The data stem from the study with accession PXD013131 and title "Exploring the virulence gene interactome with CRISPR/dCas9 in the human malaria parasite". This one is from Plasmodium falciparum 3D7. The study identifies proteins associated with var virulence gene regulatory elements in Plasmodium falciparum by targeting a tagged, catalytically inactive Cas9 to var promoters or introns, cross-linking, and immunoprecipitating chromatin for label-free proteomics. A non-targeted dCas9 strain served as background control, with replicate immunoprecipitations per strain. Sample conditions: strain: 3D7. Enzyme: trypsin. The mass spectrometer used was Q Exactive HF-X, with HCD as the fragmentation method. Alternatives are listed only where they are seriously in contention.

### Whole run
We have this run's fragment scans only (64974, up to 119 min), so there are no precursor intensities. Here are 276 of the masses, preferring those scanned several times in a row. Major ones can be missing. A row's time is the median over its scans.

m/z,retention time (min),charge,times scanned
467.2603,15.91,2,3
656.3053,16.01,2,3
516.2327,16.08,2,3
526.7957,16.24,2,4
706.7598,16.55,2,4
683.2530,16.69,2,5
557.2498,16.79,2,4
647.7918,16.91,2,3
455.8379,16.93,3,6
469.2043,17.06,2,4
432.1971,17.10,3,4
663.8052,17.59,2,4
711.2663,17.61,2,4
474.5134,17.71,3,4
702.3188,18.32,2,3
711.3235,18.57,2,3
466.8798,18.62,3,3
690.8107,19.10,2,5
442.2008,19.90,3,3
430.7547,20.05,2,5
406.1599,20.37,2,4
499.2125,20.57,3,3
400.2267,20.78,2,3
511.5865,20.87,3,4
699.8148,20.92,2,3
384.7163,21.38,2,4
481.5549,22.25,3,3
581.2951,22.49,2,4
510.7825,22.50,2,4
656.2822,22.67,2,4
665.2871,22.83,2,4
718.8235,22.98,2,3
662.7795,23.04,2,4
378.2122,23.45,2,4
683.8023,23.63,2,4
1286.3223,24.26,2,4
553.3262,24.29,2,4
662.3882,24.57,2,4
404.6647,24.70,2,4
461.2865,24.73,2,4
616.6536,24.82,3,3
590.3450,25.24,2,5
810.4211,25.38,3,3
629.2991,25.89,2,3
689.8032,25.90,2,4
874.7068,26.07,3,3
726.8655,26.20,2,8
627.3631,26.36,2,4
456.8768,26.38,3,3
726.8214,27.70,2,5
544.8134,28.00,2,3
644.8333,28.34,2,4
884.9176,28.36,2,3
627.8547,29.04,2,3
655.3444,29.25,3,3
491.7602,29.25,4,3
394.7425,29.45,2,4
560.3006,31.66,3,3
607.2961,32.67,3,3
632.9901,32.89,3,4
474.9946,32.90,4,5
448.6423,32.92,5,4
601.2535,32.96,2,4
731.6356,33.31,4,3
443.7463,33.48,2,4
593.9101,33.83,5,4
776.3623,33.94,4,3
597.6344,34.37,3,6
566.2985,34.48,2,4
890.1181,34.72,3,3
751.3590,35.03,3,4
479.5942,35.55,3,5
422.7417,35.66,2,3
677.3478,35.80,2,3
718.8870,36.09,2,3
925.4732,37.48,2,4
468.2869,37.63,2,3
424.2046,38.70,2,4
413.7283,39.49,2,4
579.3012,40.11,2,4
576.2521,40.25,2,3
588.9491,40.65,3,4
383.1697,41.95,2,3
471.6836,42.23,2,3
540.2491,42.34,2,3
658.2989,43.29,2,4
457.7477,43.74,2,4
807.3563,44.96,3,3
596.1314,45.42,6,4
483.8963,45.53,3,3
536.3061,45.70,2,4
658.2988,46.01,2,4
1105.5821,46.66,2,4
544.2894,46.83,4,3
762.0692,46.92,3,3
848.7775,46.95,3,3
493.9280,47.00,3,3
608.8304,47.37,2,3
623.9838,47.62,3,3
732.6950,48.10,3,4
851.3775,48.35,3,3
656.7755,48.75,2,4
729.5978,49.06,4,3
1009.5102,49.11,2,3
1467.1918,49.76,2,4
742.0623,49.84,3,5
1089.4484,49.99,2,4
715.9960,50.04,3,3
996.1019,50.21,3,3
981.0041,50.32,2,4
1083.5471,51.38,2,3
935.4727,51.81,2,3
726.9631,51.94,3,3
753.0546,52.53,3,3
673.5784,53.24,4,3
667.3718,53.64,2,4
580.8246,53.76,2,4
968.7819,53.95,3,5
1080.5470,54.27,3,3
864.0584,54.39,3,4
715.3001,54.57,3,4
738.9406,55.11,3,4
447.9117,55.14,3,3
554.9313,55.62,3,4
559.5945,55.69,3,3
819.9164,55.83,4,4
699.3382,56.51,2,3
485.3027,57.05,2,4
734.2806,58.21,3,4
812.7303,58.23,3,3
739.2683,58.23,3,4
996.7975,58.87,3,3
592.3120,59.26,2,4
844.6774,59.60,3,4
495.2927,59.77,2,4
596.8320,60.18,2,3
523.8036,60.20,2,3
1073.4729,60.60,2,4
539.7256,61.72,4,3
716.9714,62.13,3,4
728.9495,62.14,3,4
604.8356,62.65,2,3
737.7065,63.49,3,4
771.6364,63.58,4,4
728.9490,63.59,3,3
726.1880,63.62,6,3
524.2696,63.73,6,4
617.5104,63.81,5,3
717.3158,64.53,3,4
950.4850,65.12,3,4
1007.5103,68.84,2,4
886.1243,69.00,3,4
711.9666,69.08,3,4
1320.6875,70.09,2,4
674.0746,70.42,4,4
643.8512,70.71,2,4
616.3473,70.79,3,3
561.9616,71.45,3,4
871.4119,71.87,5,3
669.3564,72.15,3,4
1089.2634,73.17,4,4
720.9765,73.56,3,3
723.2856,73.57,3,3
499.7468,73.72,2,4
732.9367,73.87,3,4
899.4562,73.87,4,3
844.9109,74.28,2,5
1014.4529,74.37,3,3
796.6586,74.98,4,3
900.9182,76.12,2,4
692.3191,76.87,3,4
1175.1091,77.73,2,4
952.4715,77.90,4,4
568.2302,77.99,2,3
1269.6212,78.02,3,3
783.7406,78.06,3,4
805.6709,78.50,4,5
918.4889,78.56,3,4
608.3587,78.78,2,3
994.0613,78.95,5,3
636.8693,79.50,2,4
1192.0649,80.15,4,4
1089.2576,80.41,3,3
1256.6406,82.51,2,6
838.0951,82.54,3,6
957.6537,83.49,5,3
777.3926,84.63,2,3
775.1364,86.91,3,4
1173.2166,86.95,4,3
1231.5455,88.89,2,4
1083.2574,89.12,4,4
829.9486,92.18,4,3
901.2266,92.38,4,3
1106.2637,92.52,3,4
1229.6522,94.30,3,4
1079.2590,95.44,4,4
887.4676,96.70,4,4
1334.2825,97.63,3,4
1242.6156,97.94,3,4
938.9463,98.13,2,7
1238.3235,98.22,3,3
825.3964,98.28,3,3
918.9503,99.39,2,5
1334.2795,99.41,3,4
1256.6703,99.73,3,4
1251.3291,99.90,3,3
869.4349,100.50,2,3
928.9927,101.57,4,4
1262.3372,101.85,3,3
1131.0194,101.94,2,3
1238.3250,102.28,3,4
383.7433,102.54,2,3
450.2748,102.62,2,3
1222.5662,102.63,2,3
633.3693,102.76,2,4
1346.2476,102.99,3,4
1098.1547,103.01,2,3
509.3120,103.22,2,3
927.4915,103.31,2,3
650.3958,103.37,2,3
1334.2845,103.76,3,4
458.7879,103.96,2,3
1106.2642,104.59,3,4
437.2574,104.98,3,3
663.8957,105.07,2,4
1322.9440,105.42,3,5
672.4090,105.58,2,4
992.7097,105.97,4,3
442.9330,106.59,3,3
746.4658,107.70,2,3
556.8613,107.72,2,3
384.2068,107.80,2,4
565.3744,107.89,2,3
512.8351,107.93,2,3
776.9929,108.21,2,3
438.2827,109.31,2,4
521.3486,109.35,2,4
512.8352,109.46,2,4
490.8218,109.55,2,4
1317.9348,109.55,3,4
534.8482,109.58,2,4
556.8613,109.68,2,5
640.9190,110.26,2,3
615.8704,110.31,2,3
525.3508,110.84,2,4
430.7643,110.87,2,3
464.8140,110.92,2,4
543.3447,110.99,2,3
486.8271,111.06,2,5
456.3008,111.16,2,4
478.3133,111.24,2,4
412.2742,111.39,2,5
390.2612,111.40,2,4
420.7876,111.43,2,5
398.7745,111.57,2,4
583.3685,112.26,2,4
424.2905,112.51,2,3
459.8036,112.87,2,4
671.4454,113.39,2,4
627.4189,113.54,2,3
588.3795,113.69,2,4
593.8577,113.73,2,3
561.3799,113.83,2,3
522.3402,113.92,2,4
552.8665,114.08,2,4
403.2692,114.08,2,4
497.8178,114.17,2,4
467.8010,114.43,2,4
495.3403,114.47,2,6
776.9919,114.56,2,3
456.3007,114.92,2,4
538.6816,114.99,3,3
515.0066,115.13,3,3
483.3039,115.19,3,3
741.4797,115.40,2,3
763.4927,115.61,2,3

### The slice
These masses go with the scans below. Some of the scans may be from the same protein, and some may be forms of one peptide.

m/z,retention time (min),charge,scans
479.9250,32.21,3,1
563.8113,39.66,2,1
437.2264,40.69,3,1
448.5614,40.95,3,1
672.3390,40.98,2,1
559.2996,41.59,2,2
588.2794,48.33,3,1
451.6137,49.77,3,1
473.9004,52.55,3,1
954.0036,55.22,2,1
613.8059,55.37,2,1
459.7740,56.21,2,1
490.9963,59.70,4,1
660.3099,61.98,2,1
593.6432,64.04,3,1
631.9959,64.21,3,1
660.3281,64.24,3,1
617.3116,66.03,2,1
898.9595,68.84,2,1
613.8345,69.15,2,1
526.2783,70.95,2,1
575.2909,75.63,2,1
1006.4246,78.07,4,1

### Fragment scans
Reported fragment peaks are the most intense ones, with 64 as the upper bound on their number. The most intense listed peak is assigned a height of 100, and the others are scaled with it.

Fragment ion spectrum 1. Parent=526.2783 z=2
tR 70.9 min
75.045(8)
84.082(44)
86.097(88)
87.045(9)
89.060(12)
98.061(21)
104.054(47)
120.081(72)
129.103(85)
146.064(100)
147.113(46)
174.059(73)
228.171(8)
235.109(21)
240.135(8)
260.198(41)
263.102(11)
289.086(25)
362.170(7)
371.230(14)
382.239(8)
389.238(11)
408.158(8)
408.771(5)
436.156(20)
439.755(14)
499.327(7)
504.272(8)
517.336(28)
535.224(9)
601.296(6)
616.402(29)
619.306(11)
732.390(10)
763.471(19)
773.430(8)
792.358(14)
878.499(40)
Ions assigned: 147.11 y1 +K, 260.20 y2 +L, 389.24 y3 +E, 517.34 y4 +K, 616.40 y5 +V, 763.47 y6 +F, 382.24 y6^2+, 878.50 y7 +D, 439.76 y7^2+, 174.06 b1 +(ac)-M, 289.09 b2 +D, 436.16 b3 +F, 535.22 b4 +V, 792.36 b6 +KE, 129.10 y1-18, 371.23 y3-18, 499.33 y4-18, 146.06 a1, 408.16 a3, 228.17 int(VK), 235.11 int(DF-28), 263.10 int(DF), 362.17 int(DFV), 84.08 imm(K-17), 86.10 imm(L/I), 104.05 imm(M), 120.08 imm(F)
Peptide: (ac)-MDFVKELK - near certain

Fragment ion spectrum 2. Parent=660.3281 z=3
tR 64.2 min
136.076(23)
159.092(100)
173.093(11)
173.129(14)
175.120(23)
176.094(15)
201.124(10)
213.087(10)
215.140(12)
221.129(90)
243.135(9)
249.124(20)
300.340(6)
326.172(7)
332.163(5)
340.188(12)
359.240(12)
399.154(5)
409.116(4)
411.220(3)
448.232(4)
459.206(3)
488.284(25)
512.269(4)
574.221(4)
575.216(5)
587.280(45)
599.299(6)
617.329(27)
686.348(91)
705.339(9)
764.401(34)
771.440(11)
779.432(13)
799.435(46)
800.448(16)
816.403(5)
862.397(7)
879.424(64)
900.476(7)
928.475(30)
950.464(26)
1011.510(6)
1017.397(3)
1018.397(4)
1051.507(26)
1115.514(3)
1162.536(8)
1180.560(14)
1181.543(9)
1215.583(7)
Ions assigned: 175.12 y1 +R, 359.24 y3 +AI, 488.28 y4 +E, 617.33 y5 +E, 764.40 y6 +F, 879.42 y7 +D, 950.46 y8 +A, 1051.51 y9 +T, 1180.56 y10 +E, 587.28 b5, 686.35 b6 +V, 799.44 b7 +I, 928.48 b8 +E, 1215.58 b11 +TAD, 862.40 y7-17, 1162.54 y10-18, 1011.51 b9-18, 599.30 b11-18^2+, 771.44 a7, 900.48 a8, 173.09 int(TA), 215.14 int(IE-28), 243.14 int(IE)
Peptide: LRDSDVIETADFEEAIR - near certain

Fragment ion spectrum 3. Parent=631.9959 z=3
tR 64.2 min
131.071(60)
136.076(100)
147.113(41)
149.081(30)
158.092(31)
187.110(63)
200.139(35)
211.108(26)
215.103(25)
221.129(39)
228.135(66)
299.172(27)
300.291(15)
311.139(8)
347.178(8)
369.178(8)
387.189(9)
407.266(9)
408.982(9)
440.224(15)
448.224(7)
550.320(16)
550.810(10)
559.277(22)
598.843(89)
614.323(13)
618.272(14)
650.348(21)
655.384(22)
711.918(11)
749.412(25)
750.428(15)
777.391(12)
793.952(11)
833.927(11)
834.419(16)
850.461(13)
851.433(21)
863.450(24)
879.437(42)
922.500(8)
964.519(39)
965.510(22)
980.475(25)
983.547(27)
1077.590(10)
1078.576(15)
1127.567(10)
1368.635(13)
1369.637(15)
Ions assigned: 147.11 y1 +K, 407.27 y3 +FI, 650.35 y5 +NE, 749.41 y6 +V, 863.45 y7 +N, 1368.64 y11, 777.39 y13^2+ +GK, 833.93 y14^2+ +I, 228.14 b2 +IN, 211.11 b2-17, 1127.57 b10-18, 200.14 a2, 1369.64 y11 13C
Peptide: INIGKDFNENVNEFIK - near certain

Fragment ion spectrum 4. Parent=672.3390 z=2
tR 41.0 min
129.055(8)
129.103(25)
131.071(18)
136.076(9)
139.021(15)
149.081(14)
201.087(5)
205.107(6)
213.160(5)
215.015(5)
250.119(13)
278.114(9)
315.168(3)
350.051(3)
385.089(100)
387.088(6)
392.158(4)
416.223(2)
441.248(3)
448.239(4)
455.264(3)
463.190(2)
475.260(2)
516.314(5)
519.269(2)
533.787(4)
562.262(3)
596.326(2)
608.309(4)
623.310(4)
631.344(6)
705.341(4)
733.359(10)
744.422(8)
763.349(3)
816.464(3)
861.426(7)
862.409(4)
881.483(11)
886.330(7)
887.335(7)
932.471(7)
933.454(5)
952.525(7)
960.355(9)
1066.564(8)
Ions assigned: 516.31 y4, 631.34 y5 +D, 744.42 y6 +I, 881.48 y7 +H, 441.25 y7^2+, 952.53 y8 +A, 1066.56 y9 +N, 533.79 y9^2+, 278.11 b2 +NY, 392.16 b3 +N, 463.19 b4 +A, 250.12 a2, 136.08 imm(Y)
Peptide: NYNAHIDELVR - near certain

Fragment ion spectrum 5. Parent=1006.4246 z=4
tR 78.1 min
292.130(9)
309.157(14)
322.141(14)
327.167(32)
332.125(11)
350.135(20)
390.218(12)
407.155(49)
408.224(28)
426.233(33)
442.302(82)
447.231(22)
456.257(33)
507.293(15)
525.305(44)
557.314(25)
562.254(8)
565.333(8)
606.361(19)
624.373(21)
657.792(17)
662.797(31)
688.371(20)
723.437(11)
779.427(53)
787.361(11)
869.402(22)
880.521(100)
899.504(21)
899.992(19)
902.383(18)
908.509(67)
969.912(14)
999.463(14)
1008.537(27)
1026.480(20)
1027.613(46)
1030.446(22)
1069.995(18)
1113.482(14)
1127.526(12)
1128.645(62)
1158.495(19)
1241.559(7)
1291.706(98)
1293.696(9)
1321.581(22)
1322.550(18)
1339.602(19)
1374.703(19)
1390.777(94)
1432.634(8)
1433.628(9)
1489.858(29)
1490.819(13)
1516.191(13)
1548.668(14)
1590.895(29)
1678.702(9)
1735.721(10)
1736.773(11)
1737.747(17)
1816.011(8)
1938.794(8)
Ions assigned: 456.26 y4, 557.31 y5 +T, 787.36 y7 +DD, 902.38 y8 +D, 1030.45 y9 +Q, 1158.50 y10 +Q, 1321.58 y11 +Y, 1678.70 y14 +DNQ, 1938.79 y16 +PY, 969.91 y16^2+, 350.14 b3 +(ac)-GSY, 407.16 b4 +G, 1113.48 y19-18^2+, 332.13 b3-18, 322.14 a3
Peptide: (ac)-GSYGMDVDDAYLHQGQYAAPYDNQYQQDDDTPSPR - very likely

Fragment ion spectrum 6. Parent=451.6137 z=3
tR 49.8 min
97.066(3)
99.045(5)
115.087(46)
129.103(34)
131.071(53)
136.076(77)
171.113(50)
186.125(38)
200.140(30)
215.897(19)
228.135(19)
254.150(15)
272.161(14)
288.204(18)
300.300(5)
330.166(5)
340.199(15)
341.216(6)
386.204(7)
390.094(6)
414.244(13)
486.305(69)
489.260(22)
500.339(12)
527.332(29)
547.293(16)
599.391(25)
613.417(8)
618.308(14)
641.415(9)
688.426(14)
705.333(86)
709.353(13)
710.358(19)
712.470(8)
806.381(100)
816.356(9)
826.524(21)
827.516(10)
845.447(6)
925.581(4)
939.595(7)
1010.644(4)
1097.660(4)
Ions assigned: 486.31 y4, 599.39 y5 +L, 712.47 y6 +I, 826.52 y7 +N, 939.60 y8 +L, 1010.64 y9 +A, 1097.66 y10 +S, 129.10 y1-18, 115.09 a2
Peptide: AAISALNILPNKK - near certain

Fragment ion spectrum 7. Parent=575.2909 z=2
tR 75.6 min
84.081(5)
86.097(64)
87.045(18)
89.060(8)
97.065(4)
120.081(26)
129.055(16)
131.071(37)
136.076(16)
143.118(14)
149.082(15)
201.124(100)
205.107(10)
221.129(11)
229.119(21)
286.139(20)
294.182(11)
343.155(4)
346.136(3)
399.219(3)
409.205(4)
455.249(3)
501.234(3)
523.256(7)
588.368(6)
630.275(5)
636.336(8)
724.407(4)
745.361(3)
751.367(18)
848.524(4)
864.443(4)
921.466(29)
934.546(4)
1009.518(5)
Ions assigned: 294.18 y2 +FK, 409.21 y3 +D, 523.26 y4 +N, 636.34 y5 +I, 751.37 y6 +D, 864.44 y7 +I, 921.47 y8 +G, 229.12 b2 +DI, 286.14 b3 +G, 399.22 b4 +I, 201.12 a2, 84.08 imm(K-17), 86.10 imm(L/I), 120.08 imm(F)
Peptide: DIGIDINDFK - near certain

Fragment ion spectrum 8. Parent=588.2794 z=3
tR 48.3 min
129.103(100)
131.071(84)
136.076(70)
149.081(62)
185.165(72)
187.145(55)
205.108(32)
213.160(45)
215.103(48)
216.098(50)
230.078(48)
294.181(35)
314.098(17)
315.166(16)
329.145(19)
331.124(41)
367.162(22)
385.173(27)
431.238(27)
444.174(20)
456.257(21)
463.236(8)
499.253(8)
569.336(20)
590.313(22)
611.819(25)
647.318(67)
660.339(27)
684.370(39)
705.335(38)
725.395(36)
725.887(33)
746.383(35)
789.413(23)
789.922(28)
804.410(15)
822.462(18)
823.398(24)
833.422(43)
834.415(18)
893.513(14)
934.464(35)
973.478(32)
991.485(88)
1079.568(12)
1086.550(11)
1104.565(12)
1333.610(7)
Ions assigned: 294.18 y2 +FK, 431.24 y3 +H, 647.32 y5 +SE, 746.38 y6 +V, 833.42 y7 +S, 934.46 y8 +T, 991.49 y9 +G, 1104.57 y10 +I, 216.10 b2 +TN, 331.12 b3 +D, 129.10 y1-18, 973.48 y9-18, 1086.55 y10-18, 314.10 b3-17, 329.15 int(NDV), 444.17 int(NDVD)
Peptide: TNDVDNIGTSVSEHFK - near certain

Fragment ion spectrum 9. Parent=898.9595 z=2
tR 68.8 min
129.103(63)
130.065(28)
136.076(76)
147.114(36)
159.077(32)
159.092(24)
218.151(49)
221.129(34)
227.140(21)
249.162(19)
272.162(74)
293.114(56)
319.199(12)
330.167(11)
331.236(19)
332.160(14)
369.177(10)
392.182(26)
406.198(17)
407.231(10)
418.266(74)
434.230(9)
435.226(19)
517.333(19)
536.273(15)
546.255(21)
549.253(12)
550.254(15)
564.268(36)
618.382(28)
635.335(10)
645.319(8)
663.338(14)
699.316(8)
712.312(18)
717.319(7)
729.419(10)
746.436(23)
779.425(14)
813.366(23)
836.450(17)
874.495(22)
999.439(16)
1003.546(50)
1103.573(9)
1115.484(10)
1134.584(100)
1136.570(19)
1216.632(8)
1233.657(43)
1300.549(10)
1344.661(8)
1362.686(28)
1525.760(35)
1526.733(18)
Ions assigned: 147.11 y1 +K, 218.15 y2 +A, 331.24 y3 +I, 418.27 y4 +S, 517.33 y5 +V, 618.38 y6 +T, 746.44 y7 +Q, 874.50 y8 +Q, 1003.55 y9 +E, 1134.58 y10 +M, 1233.66 y11 +V, 1362.69 y12 +E, 1525.76 y13 +Y, 159.08 b2 +SA, 272.16 b3 +I, 435.23 b4 +Y, 564.27 b5 +E, 663.34 b6 +V, 129.10 y1-18, 729.42 y7-17, 1216.63 y11-17, 546.26 b5-18, 645.32 b6-18, 407.23 a4, 536.27 a5, 293.11 int(YE), 392.18 int(YEV), 406.20 int(IYE), 136.08 imm(Y)
Peptide: SAIYEVMEQQTVSIAK - near certain

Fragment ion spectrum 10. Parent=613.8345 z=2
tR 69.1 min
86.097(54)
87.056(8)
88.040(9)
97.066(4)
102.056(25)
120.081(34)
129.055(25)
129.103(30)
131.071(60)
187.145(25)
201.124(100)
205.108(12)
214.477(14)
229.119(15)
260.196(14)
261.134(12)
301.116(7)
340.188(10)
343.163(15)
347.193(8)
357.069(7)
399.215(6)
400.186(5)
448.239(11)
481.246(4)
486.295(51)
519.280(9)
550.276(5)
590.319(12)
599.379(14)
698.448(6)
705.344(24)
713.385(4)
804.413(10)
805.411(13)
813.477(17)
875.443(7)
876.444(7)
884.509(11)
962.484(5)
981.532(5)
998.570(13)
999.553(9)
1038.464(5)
Ions assigned: 260.20 y2 +IK, 486.30 y4 +PE, 599.38 y5 +L, 698.45 y6 +V, 813.48 y7 +D, 884.51 y8 +A, 229.12 b2 +DI, 343.16 b3 +N, 129.10 y1-18, 981.53 y9-17, 88.04 a1, 201.12 a2, 301.12 int(NAD), 340.19 int(LPE), 400.19 int(NADV), 86.10 imm(L/I), 87.06 imm(N), 102.06 imm(E)
Peptide: DINADVLPEIK - near certain
Likely interfering peptide: TLKGETTTEAVDAATAEK, 3+, precursor 612.65. Ions: 347.19 y3, 448.24 y4, 519.28 y5, 590.32 y6, 705.34 y7, 804.41 y8

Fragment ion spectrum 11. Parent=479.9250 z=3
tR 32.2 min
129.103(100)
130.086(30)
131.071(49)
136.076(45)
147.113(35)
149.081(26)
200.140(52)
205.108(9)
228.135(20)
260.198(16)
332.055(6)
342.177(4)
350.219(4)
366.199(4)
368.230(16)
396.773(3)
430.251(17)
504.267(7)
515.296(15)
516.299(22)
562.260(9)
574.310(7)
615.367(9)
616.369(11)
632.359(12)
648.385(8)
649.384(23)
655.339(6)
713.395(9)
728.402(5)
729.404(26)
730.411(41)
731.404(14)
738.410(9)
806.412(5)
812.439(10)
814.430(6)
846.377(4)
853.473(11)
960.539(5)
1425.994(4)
Ions assigned: 147.11 y1 +K, 260.20 y2 +L, 504.27 y4 +DE, 632.36 y5 +K, 430.25 y7^2+ +NL, 960.54 y8 +T, 516.30 y9^2+ +A, 655.34 y11^2+ +YD, 806.41 b7, 129.10 y1-18, 130.09 y1-17, 562.26 b5-17, 136.08 imm(Y)
Peptide: KYDATNLKDELK - near certain

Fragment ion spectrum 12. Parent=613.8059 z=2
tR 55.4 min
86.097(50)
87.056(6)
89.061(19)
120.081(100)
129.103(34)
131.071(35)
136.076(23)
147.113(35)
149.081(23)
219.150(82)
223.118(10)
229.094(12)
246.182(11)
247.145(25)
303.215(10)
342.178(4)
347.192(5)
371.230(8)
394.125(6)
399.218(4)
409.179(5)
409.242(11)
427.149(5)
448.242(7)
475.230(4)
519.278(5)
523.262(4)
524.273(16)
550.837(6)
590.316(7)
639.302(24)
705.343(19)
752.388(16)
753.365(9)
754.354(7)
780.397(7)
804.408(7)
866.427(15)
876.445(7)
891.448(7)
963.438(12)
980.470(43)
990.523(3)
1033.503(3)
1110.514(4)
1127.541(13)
Ions assigned: 147.11 y1 +K, 246.18 y2 +V, 409.24 y3 +Y, 524.27 y4 +D, 639.30 y5 +D, 752.39 y6 +I, 866.43 y7 +N, 980.47 y8 +N, 1127.54 y9 +F, 247.15 b2 +VF, 475.23 b4 +NN, 129.10 y1-18, 1110.51 y9-17, 219.15 a2, 229.09 int(NN), 342.18 int(NNI), 394.13 int(DDY), 86.10 imm(L/I), 87.06 imm(N), 120.08 imm(F), 136.08 imm(Y)
Peptide: VFNNIDDYVK - near certain
Likely interfering peptide: TLKGETTTEAVDAATAEK, 3+, precursor 612.65. Ions: 347.19 y3, 448.24 y4, 519.28 y5, 590.32 y6, 705.34 y7, 804.41 y8

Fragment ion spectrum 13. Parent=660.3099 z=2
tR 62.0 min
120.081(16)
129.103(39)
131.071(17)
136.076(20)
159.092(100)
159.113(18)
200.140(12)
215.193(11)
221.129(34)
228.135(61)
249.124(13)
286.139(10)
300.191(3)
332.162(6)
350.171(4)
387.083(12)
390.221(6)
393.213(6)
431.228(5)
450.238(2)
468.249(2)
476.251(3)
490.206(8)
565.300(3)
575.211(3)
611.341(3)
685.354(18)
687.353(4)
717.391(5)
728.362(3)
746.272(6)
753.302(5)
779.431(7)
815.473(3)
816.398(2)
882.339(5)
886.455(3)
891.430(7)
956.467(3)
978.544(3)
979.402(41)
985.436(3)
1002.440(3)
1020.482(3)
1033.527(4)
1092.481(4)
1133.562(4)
Ions assigned: no ion series assigned
Peptide: unidentified
Some peaks fit a peptide that may have been co-isolated: SVIEYYAM(ox)LSK, 2+, precursor 660.33. Ions: 300.19 b3, 565.30 y5, 728.36 y6, 891.43 y7, 1133.56 y9

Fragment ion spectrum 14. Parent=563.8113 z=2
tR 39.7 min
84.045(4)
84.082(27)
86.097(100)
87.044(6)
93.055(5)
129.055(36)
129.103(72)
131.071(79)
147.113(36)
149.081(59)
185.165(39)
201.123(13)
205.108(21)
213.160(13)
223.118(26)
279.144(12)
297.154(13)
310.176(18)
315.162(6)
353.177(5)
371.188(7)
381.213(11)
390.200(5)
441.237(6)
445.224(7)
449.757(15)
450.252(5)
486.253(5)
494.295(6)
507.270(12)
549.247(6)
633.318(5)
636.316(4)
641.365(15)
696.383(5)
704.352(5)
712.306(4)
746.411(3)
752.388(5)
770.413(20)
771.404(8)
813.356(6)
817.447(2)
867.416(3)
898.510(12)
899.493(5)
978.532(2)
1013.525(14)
Ions assigned: 147.11 y1 +K, 310.18 y2 +Y, 381.21 y3 +A, 494.30 y4 +L, 641.37 y5 +F, 770.41 y6 +E, 898.51 y7 +K, 449.76 y7^2+, 1013.53 y8 +D, 507.27 y8^2+, 486.25 b4, 633.32 b5 +F, 746.41 b6 +L, 817.45 b7 +A, 129.10 y1-18, 752.39 y6-18, 441.24 y7-17^2+, 201.12 a2, 390.20 int(EFL), 84.05 imm(E-18), 84.08 imm(K-17), 86.10 imm(L/I)
Peptide: IDKEFLAYK - near certain

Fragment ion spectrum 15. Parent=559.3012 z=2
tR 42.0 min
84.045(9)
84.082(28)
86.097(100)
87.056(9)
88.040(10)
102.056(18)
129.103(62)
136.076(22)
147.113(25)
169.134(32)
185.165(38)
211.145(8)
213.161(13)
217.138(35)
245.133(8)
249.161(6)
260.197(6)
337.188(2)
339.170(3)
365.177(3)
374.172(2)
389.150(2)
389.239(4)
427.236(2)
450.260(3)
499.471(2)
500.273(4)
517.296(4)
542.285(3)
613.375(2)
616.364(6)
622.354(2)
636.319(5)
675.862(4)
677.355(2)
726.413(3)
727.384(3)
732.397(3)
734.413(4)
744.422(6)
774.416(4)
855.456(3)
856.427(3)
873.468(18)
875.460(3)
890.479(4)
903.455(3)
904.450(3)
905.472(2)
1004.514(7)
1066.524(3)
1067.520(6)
Ions assigned: 147.11 y1 +K, 260.20 y2 +L, 389.24 y3 +E, 517.30 y4 +Q, 616.36 y5 +V, 744.42 y6 +Q, 873.47 y7 +E, 1004.51 y8 +M, 245.13 b2 +IM, 374.17 b3 +E, 129.10 y1-18, 500.27 y4-17, 726.41 y6-18, 727.38 y6-17, 855.46 y7-18, 856.43 y7-17, 217.14 a2, 389.15 int(MEQ), 84.05 imm(E-18), 84.08 imm(K-17), 86.10 imm(L/I), 102.06 imm(E)
Peptide: IMEQVQELK - near certain

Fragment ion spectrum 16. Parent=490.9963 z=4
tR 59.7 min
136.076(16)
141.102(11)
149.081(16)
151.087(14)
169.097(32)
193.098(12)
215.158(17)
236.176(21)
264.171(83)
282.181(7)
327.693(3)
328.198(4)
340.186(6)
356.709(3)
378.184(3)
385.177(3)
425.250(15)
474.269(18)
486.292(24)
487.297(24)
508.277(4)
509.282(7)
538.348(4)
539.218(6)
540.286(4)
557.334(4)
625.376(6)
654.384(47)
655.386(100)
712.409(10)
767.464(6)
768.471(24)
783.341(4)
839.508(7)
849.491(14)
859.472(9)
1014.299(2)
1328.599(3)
Ions assigned: 538.35 y4, 625.38 y5 +S, 712.41 y6 +S, 356.71 y6^2+, 859.47 y7 +F, 540.29 y9^2+ +GY, 539.22 b5, 783.34 b7 +PF, 136.08 imm(Y)
Peptide: GENHTPFVGYFSSHLLR - very likely

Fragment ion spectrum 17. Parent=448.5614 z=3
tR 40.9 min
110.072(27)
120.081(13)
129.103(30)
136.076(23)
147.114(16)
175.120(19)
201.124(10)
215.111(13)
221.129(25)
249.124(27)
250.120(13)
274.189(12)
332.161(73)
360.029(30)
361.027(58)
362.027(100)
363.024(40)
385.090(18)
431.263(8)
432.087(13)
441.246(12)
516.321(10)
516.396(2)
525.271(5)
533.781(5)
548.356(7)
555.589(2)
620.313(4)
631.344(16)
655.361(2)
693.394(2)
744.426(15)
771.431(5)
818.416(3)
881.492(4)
Same neutral mass as scan 4, in a different charge state and at about the same time. The peaks in common include that scan's y4, y5, y6, y7, y7^2+ and y9^2+.
Ions assigned: 175.12 y1 +R, 274.19 y2 +V, 516.32 y4 +EL, 631.34 y5 +D, 744.43 y6 +I, 881.49 y7 +H, 441.25 y7^2+, 533.78 y9^2+ +NA, 525.27 y9-17^2+, 250.12 a2, 110.07 imm(H), 136.08 imm(Y)
Peptide: NYNAHIDELVR - near certain

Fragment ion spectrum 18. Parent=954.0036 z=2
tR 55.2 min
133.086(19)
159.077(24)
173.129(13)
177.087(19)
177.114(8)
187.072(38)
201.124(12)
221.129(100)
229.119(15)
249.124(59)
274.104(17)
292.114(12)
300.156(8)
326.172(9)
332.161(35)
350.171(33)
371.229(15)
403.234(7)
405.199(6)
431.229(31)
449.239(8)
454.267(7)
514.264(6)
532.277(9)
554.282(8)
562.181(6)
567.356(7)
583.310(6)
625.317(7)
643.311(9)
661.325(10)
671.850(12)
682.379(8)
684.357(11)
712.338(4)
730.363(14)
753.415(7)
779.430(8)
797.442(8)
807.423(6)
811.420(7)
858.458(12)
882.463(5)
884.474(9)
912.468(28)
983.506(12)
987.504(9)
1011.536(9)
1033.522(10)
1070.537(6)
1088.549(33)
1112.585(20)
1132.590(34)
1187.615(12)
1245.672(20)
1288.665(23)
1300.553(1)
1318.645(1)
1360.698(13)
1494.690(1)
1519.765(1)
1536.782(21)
Ions assigned: no ion series assigned
Peptide: not identified

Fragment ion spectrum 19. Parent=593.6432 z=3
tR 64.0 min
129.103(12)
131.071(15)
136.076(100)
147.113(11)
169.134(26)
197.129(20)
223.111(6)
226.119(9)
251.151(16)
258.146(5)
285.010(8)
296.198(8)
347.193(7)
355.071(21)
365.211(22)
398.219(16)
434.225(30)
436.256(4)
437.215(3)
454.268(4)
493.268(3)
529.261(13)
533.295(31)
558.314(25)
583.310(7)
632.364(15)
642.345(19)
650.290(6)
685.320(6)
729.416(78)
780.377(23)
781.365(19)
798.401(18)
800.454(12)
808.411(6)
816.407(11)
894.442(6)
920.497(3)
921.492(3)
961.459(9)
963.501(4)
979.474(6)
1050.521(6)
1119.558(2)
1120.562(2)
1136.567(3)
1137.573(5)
Ions assigned: 147.11 y1 +K, 347.19 y3 +AE, 434.23 y4 +S, 533.30 y5 +V, 632.36 y6 +V, 729.42 y7 +P, 365.21 y7^2+, 800.45 y8 +A, 1137.57 y11 +SSY, 251.15 b2 +IH, 398.22 b3 +F, 529.26 b4 +M, 642.35 b5 +L, 816.41 b7 +SS, 979.47 b8 +Y, 129.10 y1-18, 258.15 y2-18, 1120.56 y11-17, 798.40 b7-18, 961.46 b8-18, 169.13 int(PV-28), 197.13 int(PV), 296.20 int(PVV), 454.27 int(PVVSA), 583.31 int(PVVSAE), 136.08 imm(Y)
Peptide: IHFMLSSYAPVVSAEK - near certain

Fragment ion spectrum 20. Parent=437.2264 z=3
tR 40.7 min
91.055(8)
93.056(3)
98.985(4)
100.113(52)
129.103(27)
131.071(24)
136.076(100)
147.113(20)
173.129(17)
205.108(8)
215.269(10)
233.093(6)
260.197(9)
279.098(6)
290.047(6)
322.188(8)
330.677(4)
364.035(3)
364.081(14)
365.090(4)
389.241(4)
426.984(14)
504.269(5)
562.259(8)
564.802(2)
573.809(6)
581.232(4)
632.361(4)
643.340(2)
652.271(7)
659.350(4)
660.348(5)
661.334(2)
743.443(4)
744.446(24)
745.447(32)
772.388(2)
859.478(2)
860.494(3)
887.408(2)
Relative to scan 11, this peptide measures about 128.10 Da lighter. Recurring here: that scan's y1, y2, y4 and y5.
Ions assigned: 147.11 y1 +K, 260.20 y2 +L, 389.24 y3 +E, 504.27 y4 +D, 632.36 y5 +K, 745.45 y6 +L, 859.48 y7 +N, 573.81 y10^2+ +DAT, 279.10 b2 +YD, 129.10 y1-18, 564.80 y10-18^2+, 136.08 imm(Y)
Peptide: YDATNLKDELK - near certain

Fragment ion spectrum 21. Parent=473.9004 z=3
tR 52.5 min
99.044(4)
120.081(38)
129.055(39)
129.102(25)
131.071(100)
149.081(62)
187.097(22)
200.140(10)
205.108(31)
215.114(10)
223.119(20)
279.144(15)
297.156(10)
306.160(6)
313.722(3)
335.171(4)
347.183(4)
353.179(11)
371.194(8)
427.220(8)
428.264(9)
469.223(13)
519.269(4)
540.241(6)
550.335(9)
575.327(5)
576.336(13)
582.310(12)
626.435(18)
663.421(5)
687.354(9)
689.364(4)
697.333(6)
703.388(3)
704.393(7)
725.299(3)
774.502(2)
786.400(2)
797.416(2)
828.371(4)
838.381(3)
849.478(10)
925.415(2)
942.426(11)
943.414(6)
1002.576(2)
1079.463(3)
Ions assigned: 306.16 y2 +MR, 469.22 y3 +Y, 582.31 y4 +L, 697.33 y5 +D, 828.37 y6 +M, 942.43 y7 +N, 1079.46 y8 +H, 540.24 y8^2+, 838.38 b7, 353.18 b6-18^2+, 200.14 a2
Peptide: INIHNMDLYMR - very likely

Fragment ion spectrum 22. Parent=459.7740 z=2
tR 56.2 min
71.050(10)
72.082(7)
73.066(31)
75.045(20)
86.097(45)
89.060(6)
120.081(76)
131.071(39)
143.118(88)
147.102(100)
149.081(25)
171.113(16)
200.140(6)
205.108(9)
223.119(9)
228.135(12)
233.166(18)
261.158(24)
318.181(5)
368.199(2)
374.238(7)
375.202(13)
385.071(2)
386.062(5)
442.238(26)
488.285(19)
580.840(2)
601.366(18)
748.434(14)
Ions assigned: 261.16 y2 +NK, 374.24 y3 +I, 488.29 y4 +N, 601.37 y5 +L, 748.43 y6 +F, 171.11 b2 +GL, 318.18 b3 +F, 143.12 a2, 200.14 int(LN-28), 228.14 int(LN), 375.20 int(FLN), 86.10 imm(L/I), 120.08 imm(F)
Peptide: GLFLNINK - near certain

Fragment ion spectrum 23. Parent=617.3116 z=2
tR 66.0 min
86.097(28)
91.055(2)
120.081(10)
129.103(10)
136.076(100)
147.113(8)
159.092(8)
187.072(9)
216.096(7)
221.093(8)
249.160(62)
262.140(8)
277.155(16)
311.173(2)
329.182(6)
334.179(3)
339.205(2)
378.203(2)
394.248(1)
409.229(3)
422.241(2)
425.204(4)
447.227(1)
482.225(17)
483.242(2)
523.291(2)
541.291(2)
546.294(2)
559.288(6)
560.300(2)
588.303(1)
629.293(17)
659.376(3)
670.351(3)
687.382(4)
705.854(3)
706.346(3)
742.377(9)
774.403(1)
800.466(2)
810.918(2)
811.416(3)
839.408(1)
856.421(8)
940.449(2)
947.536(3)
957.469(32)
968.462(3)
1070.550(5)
Ions assigned: 147.11 y1 +K, 262.14 y2 +D, 425.20 y3 +Y, 482.23 y4 +G, 629.29 y5 +F, 742.38 y6 +L, 856.42 y7 +N, 957.47 y8 +T, 1070.55 y9 +L, 277.16 b2 +YL, 378.20 b3 +T, 129.10 y1-18, 940.45 y8-17, 588.30 b5-17, 249.16 a2, 216.10 int(TN), 221.09 int(GY), 311.17 int(LTN-18), 329.18 int(LTN), 86.10 imm(L/I), 120.08 imm(F), 136.08 imm(Y)
Peptide: YLTNLFGYDK - near certain

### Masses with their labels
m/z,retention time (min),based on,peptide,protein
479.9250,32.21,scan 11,KYDATNLKDELK,"DNA mismatch repair protein MSH2, putative (Q8ILI9)"
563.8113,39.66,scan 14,IDKEFLAYK,60S ribosomal protein L13 (Q8IAX6)
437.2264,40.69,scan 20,YDATNLKDELK,"DNA mismatch repair protein MSH2, putative (Q8ILI9)"
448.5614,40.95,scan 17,NYNAHIDELVR,DNA helicase (Q8IC16)
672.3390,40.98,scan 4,NYNAHIDELVR,DNA helicase (Q8IC16)
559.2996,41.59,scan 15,IMEQVQELK,DNA helicase (Q8IC16)
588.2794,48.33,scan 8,TNDVDNIGTSVSEHFK,"Rhoptry protein, putative (Q8IBN7)"
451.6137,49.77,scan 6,AAISALNILPNKK,"DNA mismatch repair protein MSH2, putative (Q8ILI9)"
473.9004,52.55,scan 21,INIHNMDLYMR,"DNA mismatch repair protein MSH2, putative (Q8ILI9)"
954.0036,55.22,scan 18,unlabelled,-
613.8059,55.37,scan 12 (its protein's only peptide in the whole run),VFNNIDDYVK,"Protein YOP1, putative (O77388) (rests on one peptide)"
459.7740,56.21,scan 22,GLFLNINK,Dynamin N-terminal domain-containing protein (Q8IB44)
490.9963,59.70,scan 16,GENHTPFVGYFSSHLLR,Glideosome associated protein with multiple membrane spans 2 (Q8IFN1)
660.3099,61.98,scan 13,unlabelled,-
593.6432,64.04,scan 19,IHFMLSSYAPVVSAEK,Tubulin alpha chain (Q6ZLZ9)
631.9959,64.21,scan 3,INIGKDFNENVNEFIK,Uncharacterized protein (Q8IKP8)
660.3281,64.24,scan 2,LRDSDVIETADFEEAIR,DNA helicase (Q8IC16)
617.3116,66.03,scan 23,YLTNLFGYDK,OAT
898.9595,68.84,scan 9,SAIYEVMEQQTVSIAK,DNA helicase (Q8IC16)
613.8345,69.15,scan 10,DINADVLPEIK,Glideosome associated protein with multiple membrane spans 2 (Q8IFN1)
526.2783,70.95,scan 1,(ac)-MDFVKELK,OAT
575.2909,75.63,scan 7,DIGIDINDFK,Uncharacterized protein (Q8IKP8)
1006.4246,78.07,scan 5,(ac)-GSYGMDVDDAYLHQGQYAAPYDNQYQQDDDTPSPR,Glideosome associated protein with multiple membrane spans 2 (Q8IFN1)

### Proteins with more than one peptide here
- Scans 1 and 23: 2 peptides of Ornithine aminotransferase (OAT, Q6LFH8). These scans cover residues 1-8 and 96-105 of its 414 residues.
- Scans 2, 4, 9, 15 and 17: 4 peptides of DNA helicase (PF3D7_0705400, Q8IC16). These scans cover residues 25-35, 379-387, 517-532 and 695-711 of its 821 residues.
- Scans 3 and 7: 2 peptides of Uncharacterized protein (PF3D7_1458300, Q8IKP8). These scans cover residues 215-230 and 1359-1368 of its 1528 residues.
- Scans 5, 10 and 16: 3 peptides of Glideosome associated protein with multiple membrane spans 2 (PF3D7_0423500, Q8IFN1). These scans cover residues 2-53 and 274-284 of its 372 residues.
- Scans 6, 11, 20 and 21: 4 peptides of DNA mismatch repair protein MSH2, putative (PF3D7_1427500, Q8ILI9). These scans cover residues 98-109, 155-165 and 169-181 of its 811 residues.